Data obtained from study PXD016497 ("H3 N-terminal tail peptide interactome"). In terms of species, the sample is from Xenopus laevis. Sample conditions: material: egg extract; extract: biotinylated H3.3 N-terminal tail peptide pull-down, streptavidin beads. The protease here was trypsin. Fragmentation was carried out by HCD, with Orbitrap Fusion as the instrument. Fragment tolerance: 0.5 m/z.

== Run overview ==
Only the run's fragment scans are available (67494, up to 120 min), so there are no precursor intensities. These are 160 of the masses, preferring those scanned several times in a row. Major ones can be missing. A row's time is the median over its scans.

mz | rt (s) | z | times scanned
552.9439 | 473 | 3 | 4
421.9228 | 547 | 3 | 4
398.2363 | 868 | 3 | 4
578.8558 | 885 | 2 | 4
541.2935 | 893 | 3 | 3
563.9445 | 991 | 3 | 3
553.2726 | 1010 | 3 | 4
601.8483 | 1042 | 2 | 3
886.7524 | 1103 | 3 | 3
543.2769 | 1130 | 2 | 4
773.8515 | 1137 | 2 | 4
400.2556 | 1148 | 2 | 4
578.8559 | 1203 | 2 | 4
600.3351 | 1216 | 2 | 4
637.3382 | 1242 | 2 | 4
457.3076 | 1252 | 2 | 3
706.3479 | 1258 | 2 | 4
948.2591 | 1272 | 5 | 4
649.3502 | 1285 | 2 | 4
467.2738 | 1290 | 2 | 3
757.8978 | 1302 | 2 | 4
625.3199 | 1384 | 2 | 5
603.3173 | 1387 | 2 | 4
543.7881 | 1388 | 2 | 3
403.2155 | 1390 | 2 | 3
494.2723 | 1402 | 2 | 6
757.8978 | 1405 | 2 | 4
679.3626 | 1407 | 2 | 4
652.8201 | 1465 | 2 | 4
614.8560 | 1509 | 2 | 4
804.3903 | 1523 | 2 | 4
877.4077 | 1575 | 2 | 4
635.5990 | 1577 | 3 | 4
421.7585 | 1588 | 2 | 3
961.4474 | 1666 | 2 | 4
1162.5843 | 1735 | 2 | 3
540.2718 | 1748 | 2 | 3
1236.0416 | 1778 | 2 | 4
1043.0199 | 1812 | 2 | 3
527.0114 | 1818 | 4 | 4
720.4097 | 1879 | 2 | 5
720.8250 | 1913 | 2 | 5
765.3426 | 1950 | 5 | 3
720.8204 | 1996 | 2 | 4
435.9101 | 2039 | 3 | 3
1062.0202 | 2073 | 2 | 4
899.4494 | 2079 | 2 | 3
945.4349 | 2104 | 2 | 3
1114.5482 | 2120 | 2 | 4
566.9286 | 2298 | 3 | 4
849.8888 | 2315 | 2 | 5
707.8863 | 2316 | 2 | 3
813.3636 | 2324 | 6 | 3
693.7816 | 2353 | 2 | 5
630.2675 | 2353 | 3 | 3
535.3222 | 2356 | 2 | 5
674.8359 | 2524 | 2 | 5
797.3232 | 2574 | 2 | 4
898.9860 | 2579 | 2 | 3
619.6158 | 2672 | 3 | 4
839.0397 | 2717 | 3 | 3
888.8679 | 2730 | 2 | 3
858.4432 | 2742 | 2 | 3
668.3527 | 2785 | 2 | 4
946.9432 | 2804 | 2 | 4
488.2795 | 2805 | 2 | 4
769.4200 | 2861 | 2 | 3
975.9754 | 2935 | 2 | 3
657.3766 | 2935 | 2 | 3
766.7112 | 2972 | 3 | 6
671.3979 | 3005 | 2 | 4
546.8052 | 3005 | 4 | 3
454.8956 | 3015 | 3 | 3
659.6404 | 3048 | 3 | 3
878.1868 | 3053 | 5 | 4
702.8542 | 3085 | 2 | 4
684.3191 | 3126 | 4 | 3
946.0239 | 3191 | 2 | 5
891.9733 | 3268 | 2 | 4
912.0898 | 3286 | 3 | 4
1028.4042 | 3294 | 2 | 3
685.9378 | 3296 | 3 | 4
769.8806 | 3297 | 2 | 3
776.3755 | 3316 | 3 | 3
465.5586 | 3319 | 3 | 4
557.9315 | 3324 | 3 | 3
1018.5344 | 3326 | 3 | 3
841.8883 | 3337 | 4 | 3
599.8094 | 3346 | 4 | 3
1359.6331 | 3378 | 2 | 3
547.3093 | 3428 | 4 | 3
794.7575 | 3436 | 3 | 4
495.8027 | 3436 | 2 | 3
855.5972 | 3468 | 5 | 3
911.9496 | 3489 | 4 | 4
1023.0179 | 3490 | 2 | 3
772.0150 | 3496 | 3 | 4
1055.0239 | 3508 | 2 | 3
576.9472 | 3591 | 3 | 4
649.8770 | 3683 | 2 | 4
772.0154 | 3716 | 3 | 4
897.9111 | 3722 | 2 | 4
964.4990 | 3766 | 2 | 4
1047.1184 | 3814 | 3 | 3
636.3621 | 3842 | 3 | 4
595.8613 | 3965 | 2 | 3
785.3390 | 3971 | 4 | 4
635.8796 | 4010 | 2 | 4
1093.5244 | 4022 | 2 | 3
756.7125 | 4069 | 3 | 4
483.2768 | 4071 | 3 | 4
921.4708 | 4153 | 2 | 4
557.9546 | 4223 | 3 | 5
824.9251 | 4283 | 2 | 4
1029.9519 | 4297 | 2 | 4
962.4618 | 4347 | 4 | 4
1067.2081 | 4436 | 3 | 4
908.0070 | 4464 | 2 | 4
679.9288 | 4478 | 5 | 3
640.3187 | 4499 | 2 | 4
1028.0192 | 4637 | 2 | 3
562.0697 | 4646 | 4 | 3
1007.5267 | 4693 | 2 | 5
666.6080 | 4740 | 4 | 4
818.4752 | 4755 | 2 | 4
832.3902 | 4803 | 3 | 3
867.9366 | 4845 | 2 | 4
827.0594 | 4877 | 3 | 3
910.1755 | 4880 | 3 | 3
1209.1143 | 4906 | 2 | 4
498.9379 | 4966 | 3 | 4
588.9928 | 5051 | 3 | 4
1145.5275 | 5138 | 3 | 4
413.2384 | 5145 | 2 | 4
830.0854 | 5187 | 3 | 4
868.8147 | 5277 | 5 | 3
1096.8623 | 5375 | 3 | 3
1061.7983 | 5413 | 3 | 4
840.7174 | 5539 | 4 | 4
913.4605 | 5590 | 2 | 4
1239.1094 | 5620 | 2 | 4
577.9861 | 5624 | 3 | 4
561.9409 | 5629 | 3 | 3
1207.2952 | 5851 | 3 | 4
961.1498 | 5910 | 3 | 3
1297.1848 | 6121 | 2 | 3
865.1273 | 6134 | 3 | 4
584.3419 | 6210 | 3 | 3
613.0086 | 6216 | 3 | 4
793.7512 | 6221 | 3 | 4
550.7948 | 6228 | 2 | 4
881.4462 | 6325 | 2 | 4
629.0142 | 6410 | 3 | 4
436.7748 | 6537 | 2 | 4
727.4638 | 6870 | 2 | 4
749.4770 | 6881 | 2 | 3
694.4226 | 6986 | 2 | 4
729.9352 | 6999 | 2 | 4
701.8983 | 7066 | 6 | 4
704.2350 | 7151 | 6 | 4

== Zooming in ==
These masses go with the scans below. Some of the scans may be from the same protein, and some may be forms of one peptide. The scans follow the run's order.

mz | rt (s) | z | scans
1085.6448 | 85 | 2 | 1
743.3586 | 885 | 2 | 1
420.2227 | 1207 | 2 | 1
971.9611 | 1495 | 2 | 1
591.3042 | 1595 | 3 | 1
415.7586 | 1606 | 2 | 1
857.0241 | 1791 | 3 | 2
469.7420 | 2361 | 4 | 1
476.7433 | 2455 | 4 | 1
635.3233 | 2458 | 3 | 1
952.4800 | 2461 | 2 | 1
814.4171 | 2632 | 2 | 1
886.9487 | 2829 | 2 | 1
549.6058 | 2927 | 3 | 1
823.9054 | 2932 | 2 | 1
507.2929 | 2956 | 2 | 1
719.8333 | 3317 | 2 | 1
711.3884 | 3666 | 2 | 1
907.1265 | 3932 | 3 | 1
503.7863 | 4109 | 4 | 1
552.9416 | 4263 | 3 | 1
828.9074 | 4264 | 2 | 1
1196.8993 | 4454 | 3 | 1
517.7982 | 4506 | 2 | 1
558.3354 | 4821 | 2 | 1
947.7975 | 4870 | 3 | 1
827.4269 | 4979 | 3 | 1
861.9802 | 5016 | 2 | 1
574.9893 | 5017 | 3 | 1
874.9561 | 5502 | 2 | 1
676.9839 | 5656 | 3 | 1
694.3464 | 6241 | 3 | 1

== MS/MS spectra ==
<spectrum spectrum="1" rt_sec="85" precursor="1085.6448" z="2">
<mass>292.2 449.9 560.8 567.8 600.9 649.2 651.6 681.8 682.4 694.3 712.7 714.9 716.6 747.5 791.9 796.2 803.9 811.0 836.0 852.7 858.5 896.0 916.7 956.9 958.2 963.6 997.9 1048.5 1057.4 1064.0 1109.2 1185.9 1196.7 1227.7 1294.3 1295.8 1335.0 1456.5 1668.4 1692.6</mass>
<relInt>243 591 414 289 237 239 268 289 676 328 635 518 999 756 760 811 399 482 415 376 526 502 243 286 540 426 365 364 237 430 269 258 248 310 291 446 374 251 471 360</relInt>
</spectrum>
Best hit: no peptide assigned

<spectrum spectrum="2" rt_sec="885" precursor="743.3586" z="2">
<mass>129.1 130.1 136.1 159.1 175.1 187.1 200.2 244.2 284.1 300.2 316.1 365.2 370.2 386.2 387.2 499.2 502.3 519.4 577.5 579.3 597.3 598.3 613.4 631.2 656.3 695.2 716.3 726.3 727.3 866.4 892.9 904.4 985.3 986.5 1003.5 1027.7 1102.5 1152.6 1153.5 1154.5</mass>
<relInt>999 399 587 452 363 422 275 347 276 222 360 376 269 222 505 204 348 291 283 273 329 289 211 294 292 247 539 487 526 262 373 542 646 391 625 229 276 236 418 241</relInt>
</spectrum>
Best hit: not identified

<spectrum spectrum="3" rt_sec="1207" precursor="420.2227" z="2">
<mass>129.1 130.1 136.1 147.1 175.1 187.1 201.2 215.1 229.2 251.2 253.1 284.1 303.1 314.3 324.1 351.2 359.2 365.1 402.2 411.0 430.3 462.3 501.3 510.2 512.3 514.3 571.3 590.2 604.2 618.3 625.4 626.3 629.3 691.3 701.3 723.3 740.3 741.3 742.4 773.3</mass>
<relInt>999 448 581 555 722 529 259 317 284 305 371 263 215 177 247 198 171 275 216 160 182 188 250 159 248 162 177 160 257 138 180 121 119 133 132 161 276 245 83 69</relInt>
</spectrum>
Best hit: unknown

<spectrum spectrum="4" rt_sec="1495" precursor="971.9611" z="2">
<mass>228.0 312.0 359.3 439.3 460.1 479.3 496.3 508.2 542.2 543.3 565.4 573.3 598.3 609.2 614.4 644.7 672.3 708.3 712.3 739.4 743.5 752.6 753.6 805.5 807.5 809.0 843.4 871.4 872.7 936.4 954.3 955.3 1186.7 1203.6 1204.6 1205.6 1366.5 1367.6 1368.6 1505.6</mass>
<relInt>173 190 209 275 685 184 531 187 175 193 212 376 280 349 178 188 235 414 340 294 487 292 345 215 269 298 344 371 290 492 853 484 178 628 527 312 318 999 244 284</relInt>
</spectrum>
Best hit: FYQHYSEDTQQQIVR isolated at M+1 (medium)
Source protein: Adaptor related protein complex 3 subunit sigma 1 S homeolog (ap3s1.S, Q8AVV3), if the peptide is right
Peak assignments:
- y7, 872.7
- y10, 1203.6
- y11, 1366.5
- y12++, 752.6
- b3, 439.3
- b5, 739.4
- y6-H2O, 753.6
- y10-NH3, 1186.7
- y13-H2O++, 807.5
- y10 13C, 1204.6

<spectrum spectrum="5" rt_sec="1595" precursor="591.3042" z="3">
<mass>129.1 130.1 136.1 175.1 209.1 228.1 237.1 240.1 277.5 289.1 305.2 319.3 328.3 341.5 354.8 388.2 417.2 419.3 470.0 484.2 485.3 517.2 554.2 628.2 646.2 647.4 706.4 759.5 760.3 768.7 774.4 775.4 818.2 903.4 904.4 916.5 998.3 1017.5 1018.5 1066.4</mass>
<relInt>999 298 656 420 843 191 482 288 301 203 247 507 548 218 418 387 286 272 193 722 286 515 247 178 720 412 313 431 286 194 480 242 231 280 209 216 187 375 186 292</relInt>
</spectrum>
Best hit: HVQIDLYEKEEVGGR (high)
Source protein: Prenylcysteine oxidase 1 (pcyox1.L, A0A1L8H1E6)
Peak assignments:
- y1, 175.1
- y3, 289.1
- y4, 388.2
- y5, 517.2
- y6, 646.2
- y7, 774.4
- y8, 903.4
- y9, 1066.4
- y12+++, 470.0
- y13++, 768.7
- y14++, 818.2
- b2, 237.1
- b4++, 240.1
- b6, 706.4
- b10+++, 419.3
- a2, 209.1
- b10++ or y6-H2O, 628.2
- immonium Y, 136.1
- y7 13C, 775.4

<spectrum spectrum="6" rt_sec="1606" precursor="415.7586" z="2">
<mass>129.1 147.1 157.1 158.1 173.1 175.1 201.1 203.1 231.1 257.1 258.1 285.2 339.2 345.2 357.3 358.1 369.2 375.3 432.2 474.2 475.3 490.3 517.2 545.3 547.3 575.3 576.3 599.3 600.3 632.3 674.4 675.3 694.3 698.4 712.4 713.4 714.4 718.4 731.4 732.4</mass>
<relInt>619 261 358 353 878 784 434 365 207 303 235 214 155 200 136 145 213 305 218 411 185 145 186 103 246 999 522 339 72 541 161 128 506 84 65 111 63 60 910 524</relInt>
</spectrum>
Best hit: VGVTVLSR (medium); else VGVTVISR (very low)
Source protein: carbonyl reductase (NADPH) (cbr1.3.L, A0A1L8HCP8)
Peak assignments for the leading candidate:
- y1, 175.1
- y3, 375.3
- y4, 474.2
- y5, 575.3
- y6, 674.4
- y7, 731.4
- b2, 157.1
- y3-NH3, 358.1
- y7-H2O, 713.4
- b4-H2O, 339.2
- a2, 129.1
- y7 13C, 732.4

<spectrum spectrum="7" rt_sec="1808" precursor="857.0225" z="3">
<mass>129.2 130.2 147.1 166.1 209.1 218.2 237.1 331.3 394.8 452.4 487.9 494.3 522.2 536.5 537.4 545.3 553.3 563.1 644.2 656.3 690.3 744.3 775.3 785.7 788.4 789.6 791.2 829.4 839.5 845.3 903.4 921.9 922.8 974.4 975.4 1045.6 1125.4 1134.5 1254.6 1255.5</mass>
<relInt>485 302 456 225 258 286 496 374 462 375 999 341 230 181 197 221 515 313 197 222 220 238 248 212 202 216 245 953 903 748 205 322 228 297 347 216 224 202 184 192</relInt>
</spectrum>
Best hit: none found

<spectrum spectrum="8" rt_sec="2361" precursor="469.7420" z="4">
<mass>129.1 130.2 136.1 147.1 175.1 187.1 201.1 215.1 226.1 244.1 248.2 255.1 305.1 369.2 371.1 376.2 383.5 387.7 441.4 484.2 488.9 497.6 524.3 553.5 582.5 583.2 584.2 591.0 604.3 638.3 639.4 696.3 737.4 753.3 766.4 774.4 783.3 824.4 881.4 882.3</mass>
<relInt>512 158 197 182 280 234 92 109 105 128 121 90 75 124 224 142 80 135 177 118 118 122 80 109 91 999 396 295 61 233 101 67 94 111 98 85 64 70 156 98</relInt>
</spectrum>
Best hit: [+42.0106]-GDRPDLGEIDKFDKTK (high)
Source protein: a variant or close relative of Uncharacterized protein (XELAEV_18006146mg, A0A974E0K3)
Peak assignments:
- y1, 147.1
- y2, 248.2
- y3, 376.2
- y5, 638.3
- y6, 766.4
- y7, 881.4
- y10++, 591.0
- b2, 215.1
- b3, 371.1
- b5, 583.2
- b6, 696.3
- b7, 753.3
- y1-H2O, 129.1
- a2, 187.1
- y7++ or b8++, 441.4
- b5 13C, 584.2
- y5 13C, 639.4

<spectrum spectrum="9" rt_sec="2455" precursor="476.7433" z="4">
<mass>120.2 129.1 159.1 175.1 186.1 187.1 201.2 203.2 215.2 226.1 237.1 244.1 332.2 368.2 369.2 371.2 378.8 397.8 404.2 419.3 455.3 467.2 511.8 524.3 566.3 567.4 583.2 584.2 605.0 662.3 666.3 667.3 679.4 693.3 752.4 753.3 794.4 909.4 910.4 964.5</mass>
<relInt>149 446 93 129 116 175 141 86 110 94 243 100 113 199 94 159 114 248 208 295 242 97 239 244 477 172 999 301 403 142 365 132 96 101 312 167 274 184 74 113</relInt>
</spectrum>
Best hit: [+42.0106]-GDRPDLGEIDKFDKTR (high)
Source protein: Uncharacterized protein (XELAEV_18006146mg, A0A974E0K3)
Peak assignments:
- y1, 175.1
- y3, 404.2
- y5, 666.3
- y6, 794.4
- y7, 909.4
- y7++, 455.3
- y8++, 511.8
- y10++, 605.0
- b2, 215.2
- b3, 371.2
- b3++, 186.1
- b5, 583.2
- b12++, 693.3
- b6-NH3, 679.4
- a2, 187.1
- y6++ or y10-H2O+++, 397.8
- b5 13C, 584.2
- y5 13C, 667.3
- y7 13C, 910.4

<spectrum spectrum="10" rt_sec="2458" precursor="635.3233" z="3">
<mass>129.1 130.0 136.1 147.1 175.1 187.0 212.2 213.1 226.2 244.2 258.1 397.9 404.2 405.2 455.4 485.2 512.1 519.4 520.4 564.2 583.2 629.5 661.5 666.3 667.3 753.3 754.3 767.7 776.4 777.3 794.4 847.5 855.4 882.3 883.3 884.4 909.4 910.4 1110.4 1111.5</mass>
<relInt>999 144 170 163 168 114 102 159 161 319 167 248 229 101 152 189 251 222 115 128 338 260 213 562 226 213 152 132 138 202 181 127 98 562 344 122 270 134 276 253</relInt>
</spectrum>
The same neutral mass as scan 9, at another charge and at about the same time. The peaks in common include that scan's b5, y1, y3, y5, y6, y7 and y7++.
Best hit: [+42.0106]-GDRPDLGEIDKFDKTR (high)
Source protein: Uncharacterized protein (XELAEV_18006146mg, A0A974E0K3)
Peak assignments:
- y1, 175.1
- y3, 404.2
- y4, 519.4
- y5, 666.3
- y6, 794.4
- y7, 909.4
- y7++, 455.4
- y11++, 661.5
- y13++, 767.7
- y14+++, 564.2
- b5, 583.2
- b7, 753.3
- b8, 882.3
- b10, 1110.4
- y2-H2O, 258.1
- y6-H2O, 776.4
- y6-NH3, 777.3
- a2, 187.0
- y8++ or y13+++, 512.1
- parent-H2O+++, 629.5
- y5 13C, 667.3
- b8 13C, 883.3
- y7 13C, 910.4

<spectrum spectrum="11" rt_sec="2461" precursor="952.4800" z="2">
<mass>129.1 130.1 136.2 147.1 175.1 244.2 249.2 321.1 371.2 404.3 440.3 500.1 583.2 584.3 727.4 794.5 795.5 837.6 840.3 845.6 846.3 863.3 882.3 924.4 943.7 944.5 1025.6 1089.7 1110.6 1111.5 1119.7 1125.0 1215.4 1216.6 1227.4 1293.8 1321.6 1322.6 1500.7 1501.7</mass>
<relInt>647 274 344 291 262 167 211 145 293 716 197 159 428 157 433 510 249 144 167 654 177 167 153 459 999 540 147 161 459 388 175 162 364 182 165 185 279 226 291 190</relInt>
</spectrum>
Same neutral mass as scan 9, in a different charge state and at about the same time. Shared peaks include that scan's b3, b5, y1, y3 and y6.
Best hit: [+42.0106]-GDRPDLGEIDKFDKTR (fairly high)
Source protein: Uncharacterized protein (XELAEV_18006146mg, A0A974E0K3)
Peak assignments:
- y1, 175.1
- y3, 404.3
- y6, 794.5
- y11, 1321.6
- y14++, 845.6
- b3, 371.2
- b5, 583.2
- b8, 882.3
- b10, 1110.6
- b13, 1500.7
- a4, 440.3
- parent-H2O++, 943.7
- b5 13C, 584.3
- y6 13C, 795.5
- b10 13C, 1111.5
- y11 13C, 1322.6
- b13 13C, 1501.7

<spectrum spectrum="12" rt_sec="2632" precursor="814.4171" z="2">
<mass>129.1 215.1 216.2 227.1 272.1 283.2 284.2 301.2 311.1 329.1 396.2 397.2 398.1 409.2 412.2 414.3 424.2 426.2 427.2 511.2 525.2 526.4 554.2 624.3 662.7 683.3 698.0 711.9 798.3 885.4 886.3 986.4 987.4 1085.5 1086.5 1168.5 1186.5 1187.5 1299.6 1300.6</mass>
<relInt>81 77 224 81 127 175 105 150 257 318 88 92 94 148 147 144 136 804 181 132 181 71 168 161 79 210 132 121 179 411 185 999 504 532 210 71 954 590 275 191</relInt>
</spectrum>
Best hit: GGTLLTVTSDEQPPGR (high)
Source protein: Cleavage stimulation factor, 3' pre-RNA, subunit 2 (cstf2.L, Q7ZYT8)
Peak assignments:
- y4, 426.2
- y5, 554.2
- y6, 683.3
- y7, 798.3
- y8, 885.4
- y9, 986.4
- y10, 1085.5
- y11, 1186.5
- b3, 216.2
- y2-NH3, 215.1
- y4-NH3, 409.2
- y11-H2O, 1168.5
- y13-H2O++, 698.0
- b5-H2O, 424.2
- b6-H2O, 525.2
- b7-H2O, 624.3
- a4, 301.2
- a5, 414.3
- b4-H2O or y3-H2O, 311.1
- y3 or b4, 329.1
- y12 or b13, 1299.6
- y4 13C, 427.2
- b6-H2O 13C, 526.4
- y8 13C, 886.3
- y9 13C, 987.4
- y10 13C, 1086.5
- y11 13C, 1187.5

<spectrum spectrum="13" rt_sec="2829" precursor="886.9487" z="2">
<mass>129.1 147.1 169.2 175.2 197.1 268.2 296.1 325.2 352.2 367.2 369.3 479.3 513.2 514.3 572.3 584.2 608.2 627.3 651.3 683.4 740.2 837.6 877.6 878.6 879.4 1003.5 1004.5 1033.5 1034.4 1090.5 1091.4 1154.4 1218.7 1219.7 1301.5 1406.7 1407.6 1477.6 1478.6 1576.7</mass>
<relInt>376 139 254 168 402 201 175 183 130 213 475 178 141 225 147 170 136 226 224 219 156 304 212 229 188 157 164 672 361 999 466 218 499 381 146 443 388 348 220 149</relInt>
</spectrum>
Best hit: VPVAGMQGPGPMGPQPPR (high)
Source protein: Cleavage stimulation factor, 3' pre-RNA, subunit 2 (cstf2.L, Q7ZYT8)
Peak assignments:
- y1, 175.2
- y3, 369.3
- y6, 651.3
- y10, 1033.5
- y11, 1090.5
- y12, 1218.7
- y14, 1406.7
- y15, 1477.6
- y16, 1576.7
- b2, 197.1
- b3, 296.1
- b4, 367.2
- b7, 683.4
- b8, 740.2
- y3-NH3, 352.2
- y4-H2O, 479.3
- a2, 169.2
- a3, 268.2
- y17++ or b9, 837.6
- y10 13C, 1034.4
- y11 13C, 1091.4
- y12 13C, 1219.7
- y14 13C, 1407.6
- y15 13C, 1478.6

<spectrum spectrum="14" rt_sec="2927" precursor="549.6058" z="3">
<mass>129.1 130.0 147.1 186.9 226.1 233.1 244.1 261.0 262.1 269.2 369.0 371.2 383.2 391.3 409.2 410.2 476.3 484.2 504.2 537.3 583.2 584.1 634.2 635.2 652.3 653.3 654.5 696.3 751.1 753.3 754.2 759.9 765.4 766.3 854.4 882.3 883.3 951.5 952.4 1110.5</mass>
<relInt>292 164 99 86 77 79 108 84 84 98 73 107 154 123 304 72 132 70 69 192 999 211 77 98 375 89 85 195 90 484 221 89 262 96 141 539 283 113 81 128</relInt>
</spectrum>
Relative to scan 8, this peptide measures about 229.14 Da lighter. Shared peaks include scan 8's b3, b5, b6, b7 and y1. Shifted by that mass, divided by the ion's charge: scan 8's y5 to 409.2 (y3 here), y6 to 537.3 (y4 here), y7 to 652.3 (y5 here), y10++ to 476.3 (y8++ here).
Best hit: [+42.0106]-GDRPDLGEIDKFDK (high)
Source protein: Uncharacterized protein (XELAEV_18006146mg, A0A974E0K3)
Peak assignments:
- y1, 147.1
- y2, 262.1
- y3, 409.2
- y4, 537.3
- y4++, 269.2
- y5, 652.3
- y6, 765.4
- y6++, 383.2
- y8, 951.5
- y8++, 476.3
- b3, 371.2
- b5, 583.2
- b6, 696.3
- b7, 753.3
- b8, 882.3
- b10, 1110.5
- b13++, 751.1
- y1-H2O, 129.1
- y2-H2O, 244.1
- y5-H2O, 634.2
- y5-NH3, 635.2
- y3 13C, 410.2
- b5 13C, 584.1
- y5 13C, 653.3
- b7 13C, 754.2
- y6 13C, 766.3
- b8 13C, 883.3
- y8 13C, 952.4

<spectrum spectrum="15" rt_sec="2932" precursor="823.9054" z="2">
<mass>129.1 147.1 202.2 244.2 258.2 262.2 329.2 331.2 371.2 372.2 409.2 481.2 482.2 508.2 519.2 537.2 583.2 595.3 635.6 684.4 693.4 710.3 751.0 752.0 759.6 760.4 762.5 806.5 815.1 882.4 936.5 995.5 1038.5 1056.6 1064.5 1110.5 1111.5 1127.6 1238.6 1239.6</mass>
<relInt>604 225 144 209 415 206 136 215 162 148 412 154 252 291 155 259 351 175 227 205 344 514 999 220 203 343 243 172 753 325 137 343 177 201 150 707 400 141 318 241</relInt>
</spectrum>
Same neutral mass as scan 14, at another charge and at about the same time. The peaks in common include scan 14's b5, b8, b10, b13++, y1, y2, y3 and y4.
Best hit: [+42.0106]-GDRPDLGEIDKFDK (high)
Source protein: Uncharacterized protein (XELAEV_18006146mg, A0A974E0K3)
Peak assignments:
- y1, 147.1
- y2, 262.2
- y3, 409.2
- y4, 537.2
- y9, 1064.5
- b3, 371.2
- b5, 583.2
- b8, 882.4
- b9, 995.5
- b10, 1110.5
- b11, 1238.6
- b12++, 693.4
- b13++, 751.0
- y1-H2O, 129.1
- y2-H2O, 244.2
- y4-H2O, 519.2
- parent-H2O++, 815.1
- b10 13C, 1111.5
- b11 13C, 1239.6

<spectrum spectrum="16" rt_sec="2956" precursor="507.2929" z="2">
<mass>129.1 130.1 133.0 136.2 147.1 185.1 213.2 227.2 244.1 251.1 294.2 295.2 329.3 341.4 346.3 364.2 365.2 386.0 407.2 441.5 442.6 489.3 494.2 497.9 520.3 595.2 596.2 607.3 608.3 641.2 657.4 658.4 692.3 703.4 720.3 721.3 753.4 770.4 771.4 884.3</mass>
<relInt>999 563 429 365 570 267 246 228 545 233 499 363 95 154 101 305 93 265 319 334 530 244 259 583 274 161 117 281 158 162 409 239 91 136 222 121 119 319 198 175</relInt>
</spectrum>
Best hit: DQLHLLFK (high)
Source protein: Prenylcysteine oxidase 1 (pcyox1.L, A0A1L8H1E6)
Peak assignments:
- y1, 147.1
- y2, 294.2
- y3, 407.2
- y4, 520.3
- y5, 657.4
- y5++, 329.3
- y6, 770.4
- y6++, 386.0
- b2, 244.1
- b4, 494.2
- b5, 607.3
- b6, 720.3
- y1-H2O, 129.1
- b2-NH3, 227.2
- b6-NH3, 703.4
- b6 13C, 721.3
- y6 13C, 771.4

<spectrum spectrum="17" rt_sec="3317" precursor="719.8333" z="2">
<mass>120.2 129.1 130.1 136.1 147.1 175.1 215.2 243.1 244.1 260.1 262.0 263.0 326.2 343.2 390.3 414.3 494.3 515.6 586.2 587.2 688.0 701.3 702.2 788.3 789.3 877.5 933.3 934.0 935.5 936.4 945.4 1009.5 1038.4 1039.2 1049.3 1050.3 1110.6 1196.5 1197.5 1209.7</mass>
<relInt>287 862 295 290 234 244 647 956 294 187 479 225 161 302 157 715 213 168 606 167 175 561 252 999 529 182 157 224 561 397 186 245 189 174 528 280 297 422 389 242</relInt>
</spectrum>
Best hit: LEFNFSDGDAPAR (high)
Source protein: Tacc3 protein (tacc3.L, A0JMR5)
Peak assignments:
- y1, 175.1
- y3, 343.2
- y4, 414.3
- y6, 586.2
- y7, 701.3
- y8, 788.3
- y9, 935.5
- y10, 1049.3
- y11, 1196.5
- b2, 243.1
- b3, 390.3
- y3-NH3, 326.2
- a2, 215.2
- y6 13C, 587.2
- y7 13C, 702.2
- y8 13C, 789.3
- y9 13C, 936.4
- y10 13C, 1050.3
- y11 13C, 1197.5

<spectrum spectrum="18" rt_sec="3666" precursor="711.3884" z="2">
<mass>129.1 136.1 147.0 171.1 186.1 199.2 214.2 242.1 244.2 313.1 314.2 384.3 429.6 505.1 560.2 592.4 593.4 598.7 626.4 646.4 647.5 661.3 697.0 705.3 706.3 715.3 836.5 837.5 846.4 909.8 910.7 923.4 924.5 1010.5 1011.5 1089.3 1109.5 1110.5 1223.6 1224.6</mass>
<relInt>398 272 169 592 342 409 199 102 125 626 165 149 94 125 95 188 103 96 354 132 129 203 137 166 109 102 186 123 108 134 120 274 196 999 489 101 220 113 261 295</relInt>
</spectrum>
Best hit: VVNVSSMLSSSALK (high)
Source protein: a variant or close relative of carbonyl reductase (NADPH) (cbr1.3.L, A0A1L8HCP8)
Peak assignments:
- y1, 147.0
- y5, 505.1
- y6, 592.4
- y7, 705.3
- y8, 836.5
- y9, 923.4
- y10, 1010.5
- y11, 1109.5
- y12, 1223.6
- b2, 199.2
- b3, 313.1
- y1-H2O, 129.1
- y2-H2O, 242.1
- a2, 171.1
- a4, 384.3
- y8 13C, 837.5
- y9 13C, 924.5
- y10 13C, 1011.5
- y11 13C, 1110.5

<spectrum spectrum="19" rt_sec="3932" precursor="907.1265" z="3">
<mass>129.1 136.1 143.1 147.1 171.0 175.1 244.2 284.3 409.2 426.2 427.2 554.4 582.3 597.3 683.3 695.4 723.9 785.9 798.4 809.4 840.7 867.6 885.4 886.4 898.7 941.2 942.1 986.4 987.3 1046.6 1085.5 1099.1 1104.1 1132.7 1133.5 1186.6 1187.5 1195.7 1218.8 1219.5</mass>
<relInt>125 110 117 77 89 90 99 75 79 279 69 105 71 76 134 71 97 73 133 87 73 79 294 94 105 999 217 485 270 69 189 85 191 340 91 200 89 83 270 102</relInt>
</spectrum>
Against scan 12, the neutral mass is about 1091.54 Da heavier. Recurring here: scan 12's y4, y5, y6, y7, y8, y9, y10 and y11.
Best hit: GLLGDGPNDPRGGTLLTVTSDEQPPGR (high)
Source protein: Cleavage stimulation factor, 3' pre-RNA, subunit 2 (cstf2.L, Q7ZYT8)
Peak assignments:
- y1, 175.1
- y4, 426.2
- y5, 554.4
- y6, 683.3
- y7, 798.4
- y8, 885.4
- y9, 986.4
- y10, 1085.5
- y11, 1186.6
- y15++, 785.9
- y18++, 941.2
- y21++, 1104.1
- y22++, 1132.7
- y24++, 1218.8
- b2, 171.0
- b3, 284.3
- b18++, 867.6
- y4-NH3, 409.2
- y20-H2O++, 1046.6
- a2, 143.1
- a7, 582.3
- b17-NH3++ or b17-H2O++, 809.4
- y4 13C, 427.2
- y8 13C, 886.4
- y9 13C, 987.3
- y11 13C, 1187.5

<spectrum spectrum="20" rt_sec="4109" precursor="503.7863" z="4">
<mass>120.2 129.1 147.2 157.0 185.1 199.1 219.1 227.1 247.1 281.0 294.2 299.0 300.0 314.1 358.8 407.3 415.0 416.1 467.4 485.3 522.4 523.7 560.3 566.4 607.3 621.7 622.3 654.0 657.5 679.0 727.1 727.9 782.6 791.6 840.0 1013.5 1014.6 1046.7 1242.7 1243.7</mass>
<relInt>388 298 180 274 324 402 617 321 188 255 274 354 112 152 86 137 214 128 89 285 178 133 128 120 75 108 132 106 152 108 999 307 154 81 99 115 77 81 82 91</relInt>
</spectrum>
Against scan 16, the neutral mass is about 998.54 Da heavier. Shared peaks include that scan's y1, y2, y3 and y5.
Best hit: VFSPEPLTKDQLHLLFK (high)
Source protein: Prenylcysteine oxidase 1 (pcyox1.L, A0A1L8H1E6)
Peak assignments:
- y1, 147.2
- y2, 294.2
- y3, 407.3
- y5, 657.5
- y8, 1013.5
- y10+++, 415.0
- y12++, 727.1
- y12+++, 485.3
- y13++, 791.6
- y14++, 840.0
- b2, 247.1
- b5, 560.3
- y1-H2O, 129.1
- y13-H2O++, 782.6
- a2, 219.1
- b11++ or y10++, 621.7
- b11 or y10, 1242.7
- immonium F, 120.2
- y8 13C, 1014.6

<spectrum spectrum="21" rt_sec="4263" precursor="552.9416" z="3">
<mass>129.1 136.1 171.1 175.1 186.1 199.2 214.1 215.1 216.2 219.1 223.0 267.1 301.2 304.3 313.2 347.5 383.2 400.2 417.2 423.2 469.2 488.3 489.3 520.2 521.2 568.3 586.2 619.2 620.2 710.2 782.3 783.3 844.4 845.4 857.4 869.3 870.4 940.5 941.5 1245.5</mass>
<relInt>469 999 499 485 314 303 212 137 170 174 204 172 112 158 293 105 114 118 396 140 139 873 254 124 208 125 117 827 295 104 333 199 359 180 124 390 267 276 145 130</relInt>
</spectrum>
Best hit: VVNVSSMASYMALER (high)
Source protein: carbonyl reductase (NADPH) (cbr1.3.L, A0A1L8HCP8)
Peak assignments:
- y1, 175.1
- y2, 304.3
- y3, 417.2
- y4, 488.3
- y5, 619.2
- y6, 782.3
- y7, 869.3
- y8, 940.5
- y11, 1245.5
- b2, 199.2
- b3, 313.2
- b6, 586.2
- b10++, 520.2
- y3-NH3, 400.2
- b6-H2O, 568.3
- b9-H2O, 857.4
- a2, 171.1
- immonium Y, 136.1
- y4 13C, 489.3
- y5 13C, 620.2
- y6 13C, 783.3
- y7 13C, 870.4
- y8 13C, 941.5

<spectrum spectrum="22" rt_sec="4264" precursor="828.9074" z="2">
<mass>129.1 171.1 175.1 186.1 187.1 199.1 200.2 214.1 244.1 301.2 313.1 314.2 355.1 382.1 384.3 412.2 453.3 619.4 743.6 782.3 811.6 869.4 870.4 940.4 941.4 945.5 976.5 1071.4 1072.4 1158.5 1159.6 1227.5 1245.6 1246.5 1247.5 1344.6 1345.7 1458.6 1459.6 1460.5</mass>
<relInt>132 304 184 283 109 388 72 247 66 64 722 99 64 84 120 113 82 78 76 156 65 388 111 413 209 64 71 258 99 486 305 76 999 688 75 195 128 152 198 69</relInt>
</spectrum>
The same neutral mass as scan 21, at another charge and at about the same time. Shared peaks include scan 21's b2, b3, y1, y5, y6, y7, y8 and y11.
Best hit: VVNVSSMASYMALER (high)
Source protein: carbonyl reductase (NADPH) (cbr1.3.L, A0A1L8HCP8)
Peak assignments:
- y1, 175.1
- y5, 619.4
- y6, 782.3
- y7, 869.4
- y8, 940.4
- y9, 1071.4
- y10, 1158.5
- y11, 1245.6
- y12, 1344.6
- y13, 1458.6
- b2, 199.1
- b3, 313.1
- b4, 412.2
- y11-H2O, 1227.5
- a2, 171.1
- a4, 384.3
- y7 13C, 870.4
- y8 13C, 941.4
- y9 13C, 1072.4
- y10 13C, 1159.6
- y11 13C, 1246.5
- y12 13C, 1345.7

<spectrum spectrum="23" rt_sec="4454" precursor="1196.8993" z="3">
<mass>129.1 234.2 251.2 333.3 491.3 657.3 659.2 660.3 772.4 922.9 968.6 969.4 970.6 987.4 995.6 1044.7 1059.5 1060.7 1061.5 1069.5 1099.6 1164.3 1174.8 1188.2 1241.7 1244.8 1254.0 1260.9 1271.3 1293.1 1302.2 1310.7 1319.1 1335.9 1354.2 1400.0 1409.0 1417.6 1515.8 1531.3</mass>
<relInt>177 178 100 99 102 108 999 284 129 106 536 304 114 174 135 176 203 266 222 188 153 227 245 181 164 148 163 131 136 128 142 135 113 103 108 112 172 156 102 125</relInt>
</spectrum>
Best hit: TQMLNS[+79.9663]PIKADLPSHMENMEATTPVIPAGEASK (medium); else T[+79.9663]QMLNSPIKADLPSHMENMEATTPVIPAGEASK (very low)
Source protein: Tacc3 protein (tacc3.L, A0JMR5)
Peak assignments for the leading candidate:
- y2, 234.2
- y5, 491.3
- y7, 659.2
- y8, 772.4
- y10, 968.6
- y11, 1069.5
- y13, 1241.7
- y27++, 1417.6
- b16++, 922.9
- b17++, 987.4
- b18++, 1044.7
- b20++, 1174.8
- b22++, 1260.9
- y1-H2O, 129.1
- b6-H3PO4, 657.3
- b23-H2O++, 1302.2
- b24-H3PO4++, 1310.7
- b18-H3PO4++ or b9-H3PO4, 995.6
- b25++ or y27-H2O++, 1409.0
- y7 13C, 660.3
- y10 13C, 969.4

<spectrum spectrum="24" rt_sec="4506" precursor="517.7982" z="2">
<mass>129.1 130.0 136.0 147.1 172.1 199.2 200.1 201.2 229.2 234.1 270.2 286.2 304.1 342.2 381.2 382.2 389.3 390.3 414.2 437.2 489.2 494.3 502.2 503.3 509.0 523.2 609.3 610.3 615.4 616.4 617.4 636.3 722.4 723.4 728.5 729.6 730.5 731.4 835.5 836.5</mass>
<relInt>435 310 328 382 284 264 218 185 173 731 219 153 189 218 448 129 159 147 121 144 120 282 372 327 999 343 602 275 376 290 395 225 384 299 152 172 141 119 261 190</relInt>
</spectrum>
Best hit: QALLDLFSK (high)
Source protein: MGC78924 protein (polr3e.L, Q6IP64)
Peak assignments:
- y1, 147.1
- y2, 234.1
- y3, 381.2
- y4, 494.3
- y5, 609.3
- y6, 722.4
- y7, 835.5
- b2, 200.1
- y1-H2O, 129.1
- b5-H2O, 523.2
- b6-H2O, 636.3
- a2, 172.1
- parent-H2O++, 509.0
- y3 13C, 382.2
- y5 13C, 610.3

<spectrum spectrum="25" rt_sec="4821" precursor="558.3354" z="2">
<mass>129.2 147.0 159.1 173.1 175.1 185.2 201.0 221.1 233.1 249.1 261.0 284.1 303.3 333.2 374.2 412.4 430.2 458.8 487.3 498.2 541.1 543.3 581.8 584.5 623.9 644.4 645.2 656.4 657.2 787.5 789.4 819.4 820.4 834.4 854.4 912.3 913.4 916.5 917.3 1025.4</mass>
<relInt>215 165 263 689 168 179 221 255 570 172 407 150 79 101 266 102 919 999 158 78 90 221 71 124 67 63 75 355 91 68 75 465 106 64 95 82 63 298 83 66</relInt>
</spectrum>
Best hit: unidentified

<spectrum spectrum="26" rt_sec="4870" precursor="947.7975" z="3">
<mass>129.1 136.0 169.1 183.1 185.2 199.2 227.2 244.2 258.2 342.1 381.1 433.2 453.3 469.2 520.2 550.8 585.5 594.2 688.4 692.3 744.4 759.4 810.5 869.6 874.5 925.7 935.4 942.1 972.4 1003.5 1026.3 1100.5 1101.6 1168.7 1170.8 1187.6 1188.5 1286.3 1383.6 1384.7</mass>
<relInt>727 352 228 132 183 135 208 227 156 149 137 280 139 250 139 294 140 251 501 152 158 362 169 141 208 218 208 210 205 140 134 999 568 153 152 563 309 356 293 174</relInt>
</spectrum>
Best hit: SLGTGAPIIESPYGDPVSPEDAPESISR (fairly high)
Source protein: Cleavage stimulation factor, 3' pre-RNA, subunit 2 (cstf2.L, Q7ZYT8)
Peak assignments:
- y6, 688.4
- y7, 759.4
- y8, 874.5
- y9, 1003.5
- y10, 1100.5
- y10++, 550.8
- y11, 1187.6
- y11++, 594.2
- y13, 1383.6
- y13++, 692.3
- b3, 258.2
- b9, 810.5
- b2-H2O, 183.1
- b6-H2O, 469.2
- y2-H2O or b6++, 244.2
- parent-H2O+++, 942.1
- immonium Y, 136.0
- y10 13C, 1101.6
- y11 13C, 1188.5
- y13 13C, 1384.7

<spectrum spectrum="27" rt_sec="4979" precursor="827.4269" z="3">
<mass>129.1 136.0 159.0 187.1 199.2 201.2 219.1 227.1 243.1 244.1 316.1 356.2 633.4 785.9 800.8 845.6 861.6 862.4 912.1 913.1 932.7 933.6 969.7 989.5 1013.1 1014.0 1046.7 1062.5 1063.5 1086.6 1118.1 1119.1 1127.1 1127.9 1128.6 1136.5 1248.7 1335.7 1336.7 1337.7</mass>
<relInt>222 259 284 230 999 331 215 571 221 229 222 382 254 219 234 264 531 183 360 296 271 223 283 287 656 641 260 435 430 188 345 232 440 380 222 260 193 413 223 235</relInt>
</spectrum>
Best hit: IIEVSDTGDTLSSDGKEVLTMLR isolated at M+1 (high)
Source protein: Condensin-2 complex subunit D3-L (ncapd3.L, Q6GN08)
Peak assignments:
- y5, 633.4
- y8, 989.5
- y9, 1046.7
- y11, 1248.7
- y12, 1335.7
- y16++, 861.6
- y17++, 912.1
- y18++, 969.7
- y19++, 1013.1
- y20++, 1062.5
- y21++, 1127.1
- b2, 227.1
- b3, 356.2
- y21-H2O++, 1118.1
- b16-H2O++, 800.8
- a2, 199.2
- y12 13C, 1336.7

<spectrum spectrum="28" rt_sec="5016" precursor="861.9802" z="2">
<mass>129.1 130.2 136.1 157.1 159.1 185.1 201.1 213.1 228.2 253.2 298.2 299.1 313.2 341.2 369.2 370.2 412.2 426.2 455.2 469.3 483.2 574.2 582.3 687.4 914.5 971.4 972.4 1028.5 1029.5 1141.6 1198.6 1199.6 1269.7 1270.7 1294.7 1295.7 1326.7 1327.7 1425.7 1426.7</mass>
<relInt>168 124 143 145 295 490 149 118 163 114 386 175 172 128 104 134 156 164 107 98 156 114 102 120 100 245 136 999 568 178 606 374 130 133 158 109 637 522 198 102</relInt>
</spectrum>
Best hit: IAIVGAGIGGSSAAYFLR (high)
Source protein: Prenylcysteine oxidase 1 (pcyox1.L, A0A1L8H1E6)
Peak assignments:
- y8, 914.5
- y9, 971.4
- y10, 1028.5
- y11, 1141.6
- y12, 1198.6
- y13, 1269.7
- y14, 1326.7
- y15, 1425.7
- b2, 185.1
- b3, 298.2
- b7, 582.3
- b15-H2O, 1270.7
- a4, 369.2
- a5, 426.2
- y1-H2O or a2, 157.1
- immonium Y, 136.1
- y9 13C, 972.4
- y10 13C, 1029.5
- y12 13C, 1199.6
- y14 13C, 1327.7
- y15 13C, 1426.7

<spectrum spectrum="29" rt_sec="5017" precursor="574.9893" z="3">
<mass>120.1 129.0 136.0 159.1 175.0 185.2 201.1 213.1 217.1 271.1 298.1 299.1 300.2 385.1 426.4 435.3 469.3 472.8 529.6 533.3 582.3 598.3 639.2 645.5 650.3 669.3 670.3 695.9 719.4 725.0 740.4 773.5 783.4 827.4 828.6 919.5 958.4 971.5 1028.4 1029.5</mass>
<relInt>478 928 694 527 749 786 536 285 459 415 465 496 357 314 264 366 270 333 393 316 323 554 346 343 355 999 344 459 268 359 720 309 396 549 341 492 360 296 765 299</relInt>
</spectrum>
Same neutral mass as scan 28, in a different charge state and at about the same time. Shared peaks include that scan's b2, b3, b7, y9 and y10.
Best hit: IAIVGAGIGGSSAAYFLR (high)
Source protein: Prenylcysteine oxidase 1 (pcyox1.L, A0A1L8H1E6)
Peak assignments:
- y1, 175.0
- y3, 435.3
- y4, 598.3
- y5, 669.3
- y6, 740.4
- y7, 827.4
- y9, 971.5
- y10, 1028.4
- b2, 185.2
- b3, 298.1
- b7, 582.3
- immonium F, 120.1
- immonium Y, 136.0
- y5 13C, 670.3
- y10 13C, 1029.5

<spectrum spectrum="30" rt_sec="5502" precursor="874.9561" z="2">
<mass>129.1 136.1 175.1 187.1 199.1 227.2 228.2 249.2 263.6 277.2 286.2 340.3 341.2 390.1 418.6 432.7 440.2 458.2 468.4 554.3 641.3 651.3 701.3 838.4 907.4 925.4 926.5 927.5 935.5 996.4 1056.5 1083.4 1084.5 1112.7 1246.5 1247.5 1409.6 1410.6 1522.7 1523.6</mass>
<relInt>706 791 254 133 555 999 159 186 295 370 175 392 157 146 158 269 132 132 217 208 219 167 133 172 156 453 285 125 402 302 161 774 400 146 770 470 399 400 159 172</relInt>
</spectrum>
Best hit: ILLYYSAGNLSTMFR (high)
Source protein: Histone acetyltransferase type B catalytic subunit (hat1.L, Q641D5)
Peak assignments:
- y1, 175.1
- y4, 554.3
- y5, 641.3
- y8, 925.4
- y9, 996.4
- y10, 1083.4
- y11, 1246.5
- y12, 1409.6
- y13, 1522.7
- b2, 227.2
- b3, 340.3
- y8-H2O, 907.4
- a2, 199.1
- immonium Y, 136.1
- y8 13C, 926.5
- y10 13C, 1084.5
- y11 13C, 1247.5
- y13 13C, 1523.6

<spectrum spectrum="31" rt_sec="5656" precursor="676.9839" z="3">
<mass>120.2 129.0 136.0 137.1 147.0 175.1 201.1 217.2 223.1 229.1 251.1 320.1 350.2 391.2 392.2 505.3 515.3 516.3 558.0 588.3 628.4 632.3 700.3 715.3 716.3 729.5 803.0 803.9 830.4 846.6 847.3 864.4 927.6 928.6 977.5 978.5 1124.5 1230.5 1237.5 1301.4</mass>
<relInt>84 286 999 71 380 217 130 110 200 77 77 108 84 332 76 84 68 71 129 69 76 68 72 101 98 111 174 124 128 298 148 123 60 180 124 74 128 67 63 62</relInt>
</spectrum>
Best hit: SSYSFDLDHIDMINPFK (high)
Source protein: Tacc3 protein (tacc3.L, A0JMR5)
Peak assignments:
- y1, 147.0
- y3, 391.2
- y4, 505.3
- y7, 864.4
- y8, 977.5
- y9++, 558.0
- y12++, 729.5
- y13++, 803.0
- y14++, 846.6
- b2, 175.1
- y1-H2O, 129.0
- y7-NH3, 847.3
- b3-H2O, 320.1
- immonium F, 120.2
- immonium Y, 136.0
- y3 13C, 392.2
- y8 13C, 978.5

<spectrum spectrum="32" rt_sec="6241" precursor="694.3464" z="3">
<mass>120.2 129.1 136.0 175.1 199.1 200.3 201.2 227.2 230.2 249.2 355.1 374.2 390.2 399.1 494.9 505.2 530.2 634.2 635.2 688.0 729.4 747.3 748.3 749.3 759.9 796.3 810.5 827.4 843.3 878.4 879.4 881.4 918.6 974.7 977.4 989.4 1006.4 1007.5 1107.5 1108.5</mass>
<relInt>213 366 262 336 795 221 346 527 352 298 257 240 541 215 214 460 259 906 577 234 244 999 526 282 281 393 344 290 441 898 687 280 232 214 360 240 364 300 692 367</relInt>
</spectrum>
Best hit: IIAEFEGTITQMLEDSQR (high)
Source protein: Tacc3 protein (tacc3.L, A0JMR5)
Peak assignments:
- y1, 175.1
- y3, 390.2
- y4, 505.2
- y5, 634.2
- y6, 747.3
- y6++, 374.2
- y7, 878.4
- y8, 1006.4
- y9, 1107.5
- b2, 227.2
- y6-H2O, 729.4
- y8-NH3, 989.4
- a2, 199.1
- b16-H2O++ or b16-NH3++, 881.4
- immonium F, 120.2
- y6 13C, 748.3
- y9 13C, 1108.5

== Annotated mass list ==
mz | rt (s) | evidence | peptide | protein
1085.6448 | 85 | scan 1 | no label | -
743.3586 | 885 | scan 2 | no label | -
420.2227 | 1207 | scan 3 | no label | -
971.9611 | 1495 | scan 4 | FYQHYSEDTQQQIVR isolated at M+1 (uncertain) | ap3s1.S, if the peptide is right
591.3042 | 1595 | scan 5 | HVQIDLYEKEEVGGR | pcyox1.L
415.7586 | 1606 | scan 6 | VGVTVLSR (I or L uncertain) | cbr1.3.L
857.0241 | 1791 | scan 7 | no label | -
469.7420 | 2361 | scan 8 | [+42.0106]-GDRPDLGEIDKFDKTK | a variant or close relative of Uncharacterized protein (A0A974E0K3)
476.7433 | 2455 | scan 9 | [+42.0106]-GDRPDLGEIDKFDKTR | Uncharacterized protein (A0A974E0K3)
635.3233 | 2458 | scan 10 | [+42.0106]-GDRPDLGEIDKFDKTR | Uncharacterized protein (A0A974E0K3)
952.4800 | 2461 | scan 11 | [+42.0106]-GDRPDLGEIDKFDKTR | Uncharacterized protein (A0A974E0K3)
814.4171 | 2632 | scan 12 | GGTLLTVTSDEQPPGR | cstf2.L
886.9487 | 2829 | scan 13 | VPVAGMQGPGPMGPQPPR | cstf2.L
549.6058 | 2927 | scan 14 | [+42.0106]-GDRPDLGEIDKFDK | Uncharacterized protein (A0A974E0K3)
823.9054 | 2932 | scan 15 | [+42.0106]-GDRPDLGEIDKFDK | Uncharacterized protein (A0A974E0K3)
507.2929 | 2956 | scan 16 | DQLHLLFK | pcyox1.L
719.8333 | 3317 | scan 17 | LEFNFSDGDAPAR | tacc3.L
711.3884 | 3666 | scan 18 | VVNVSSMLSSSALK | a variant or close relative of cbr1.3.L
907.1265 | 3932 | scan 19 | GLLGDGPNDPRGGTLLTVTSDEQPPGR | cstf2.L
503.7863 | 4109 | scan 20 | VFSPEPLTKDQLHLLFK | pcyox1.L
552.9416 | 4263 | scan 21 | VVNVSSMASYMALER | cbr1.3.L
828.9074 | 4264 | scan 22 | VVNVSSMASYMALER | cbr1.3.L
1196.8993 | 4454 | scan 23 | TQMLNS[+79.9663]PIKADLPSHMENMEATTPVIPAGEASK (site uncertain) | tacc3.L
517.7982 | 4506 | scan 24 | QALLDLFSK | polr3e.L
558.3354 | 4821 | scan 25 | no label | -
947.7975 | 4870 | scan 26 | SLGTGAPIIESPYGDPVSPEDAPESISR | cstf2.L
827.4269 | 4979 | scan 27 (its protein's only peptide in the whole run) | IIEVSDTGDTLSSDGKEVLTMLR isolated at M+1 | ncapd3.L (rests on one peptide)
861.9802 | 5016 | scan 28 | IAIVGAGIGGSSAAYFLR | pcyox1.L
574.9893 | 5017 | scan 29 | IAIVGAGIGGSSAAYFLR | pcyox1.L
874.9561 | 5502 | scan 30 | ILLYYSAGNLSTMFR | hat1.L
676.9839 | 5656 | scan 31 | SSYSFDLDHIDMINPFK | tacc3.L
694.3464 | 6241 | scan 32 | IIAEFEGTITQMLEDSQR | tacc3.L

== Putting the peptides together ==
- Scans 5, 16, 20, 28 and 29: 4 peptides of Prenylcysteine oxidase 1 (pcyox1.L, A0A1L8H1E6). These scans cover residues 34-51, 57-71 and 404-420 of its 502 residues.
- Scans 6, 18, 21 and 22: 3 peptides of carbonyl reductase (NADPH) (cbr1.3.L, A0A1L8HCP8) or of its close relatives.
- Scans 8, 9, 10, 11, 14 and 15: 3 peptides of Uncharacterized protein (XELAEV_18006146mg, A0A974E0K3) or of its close relatives.
- Scans 12, 13, 19 and 26: 4 peptides of Cleavage stimulation factor, 3' pre-RNA, subunit 2 (cstf2.L, Q7ZYT8). These scans cover residues 103-130, 328-354 and 433-450 of its 518 residues.
- Scans 17, 23, 31 and 32: 4 peptides of Tacc3 protein (tacc3.L, A0JMR5). These scans cover residues 147-179, 276-292, 324-336 and 721-738 of its 884 residues.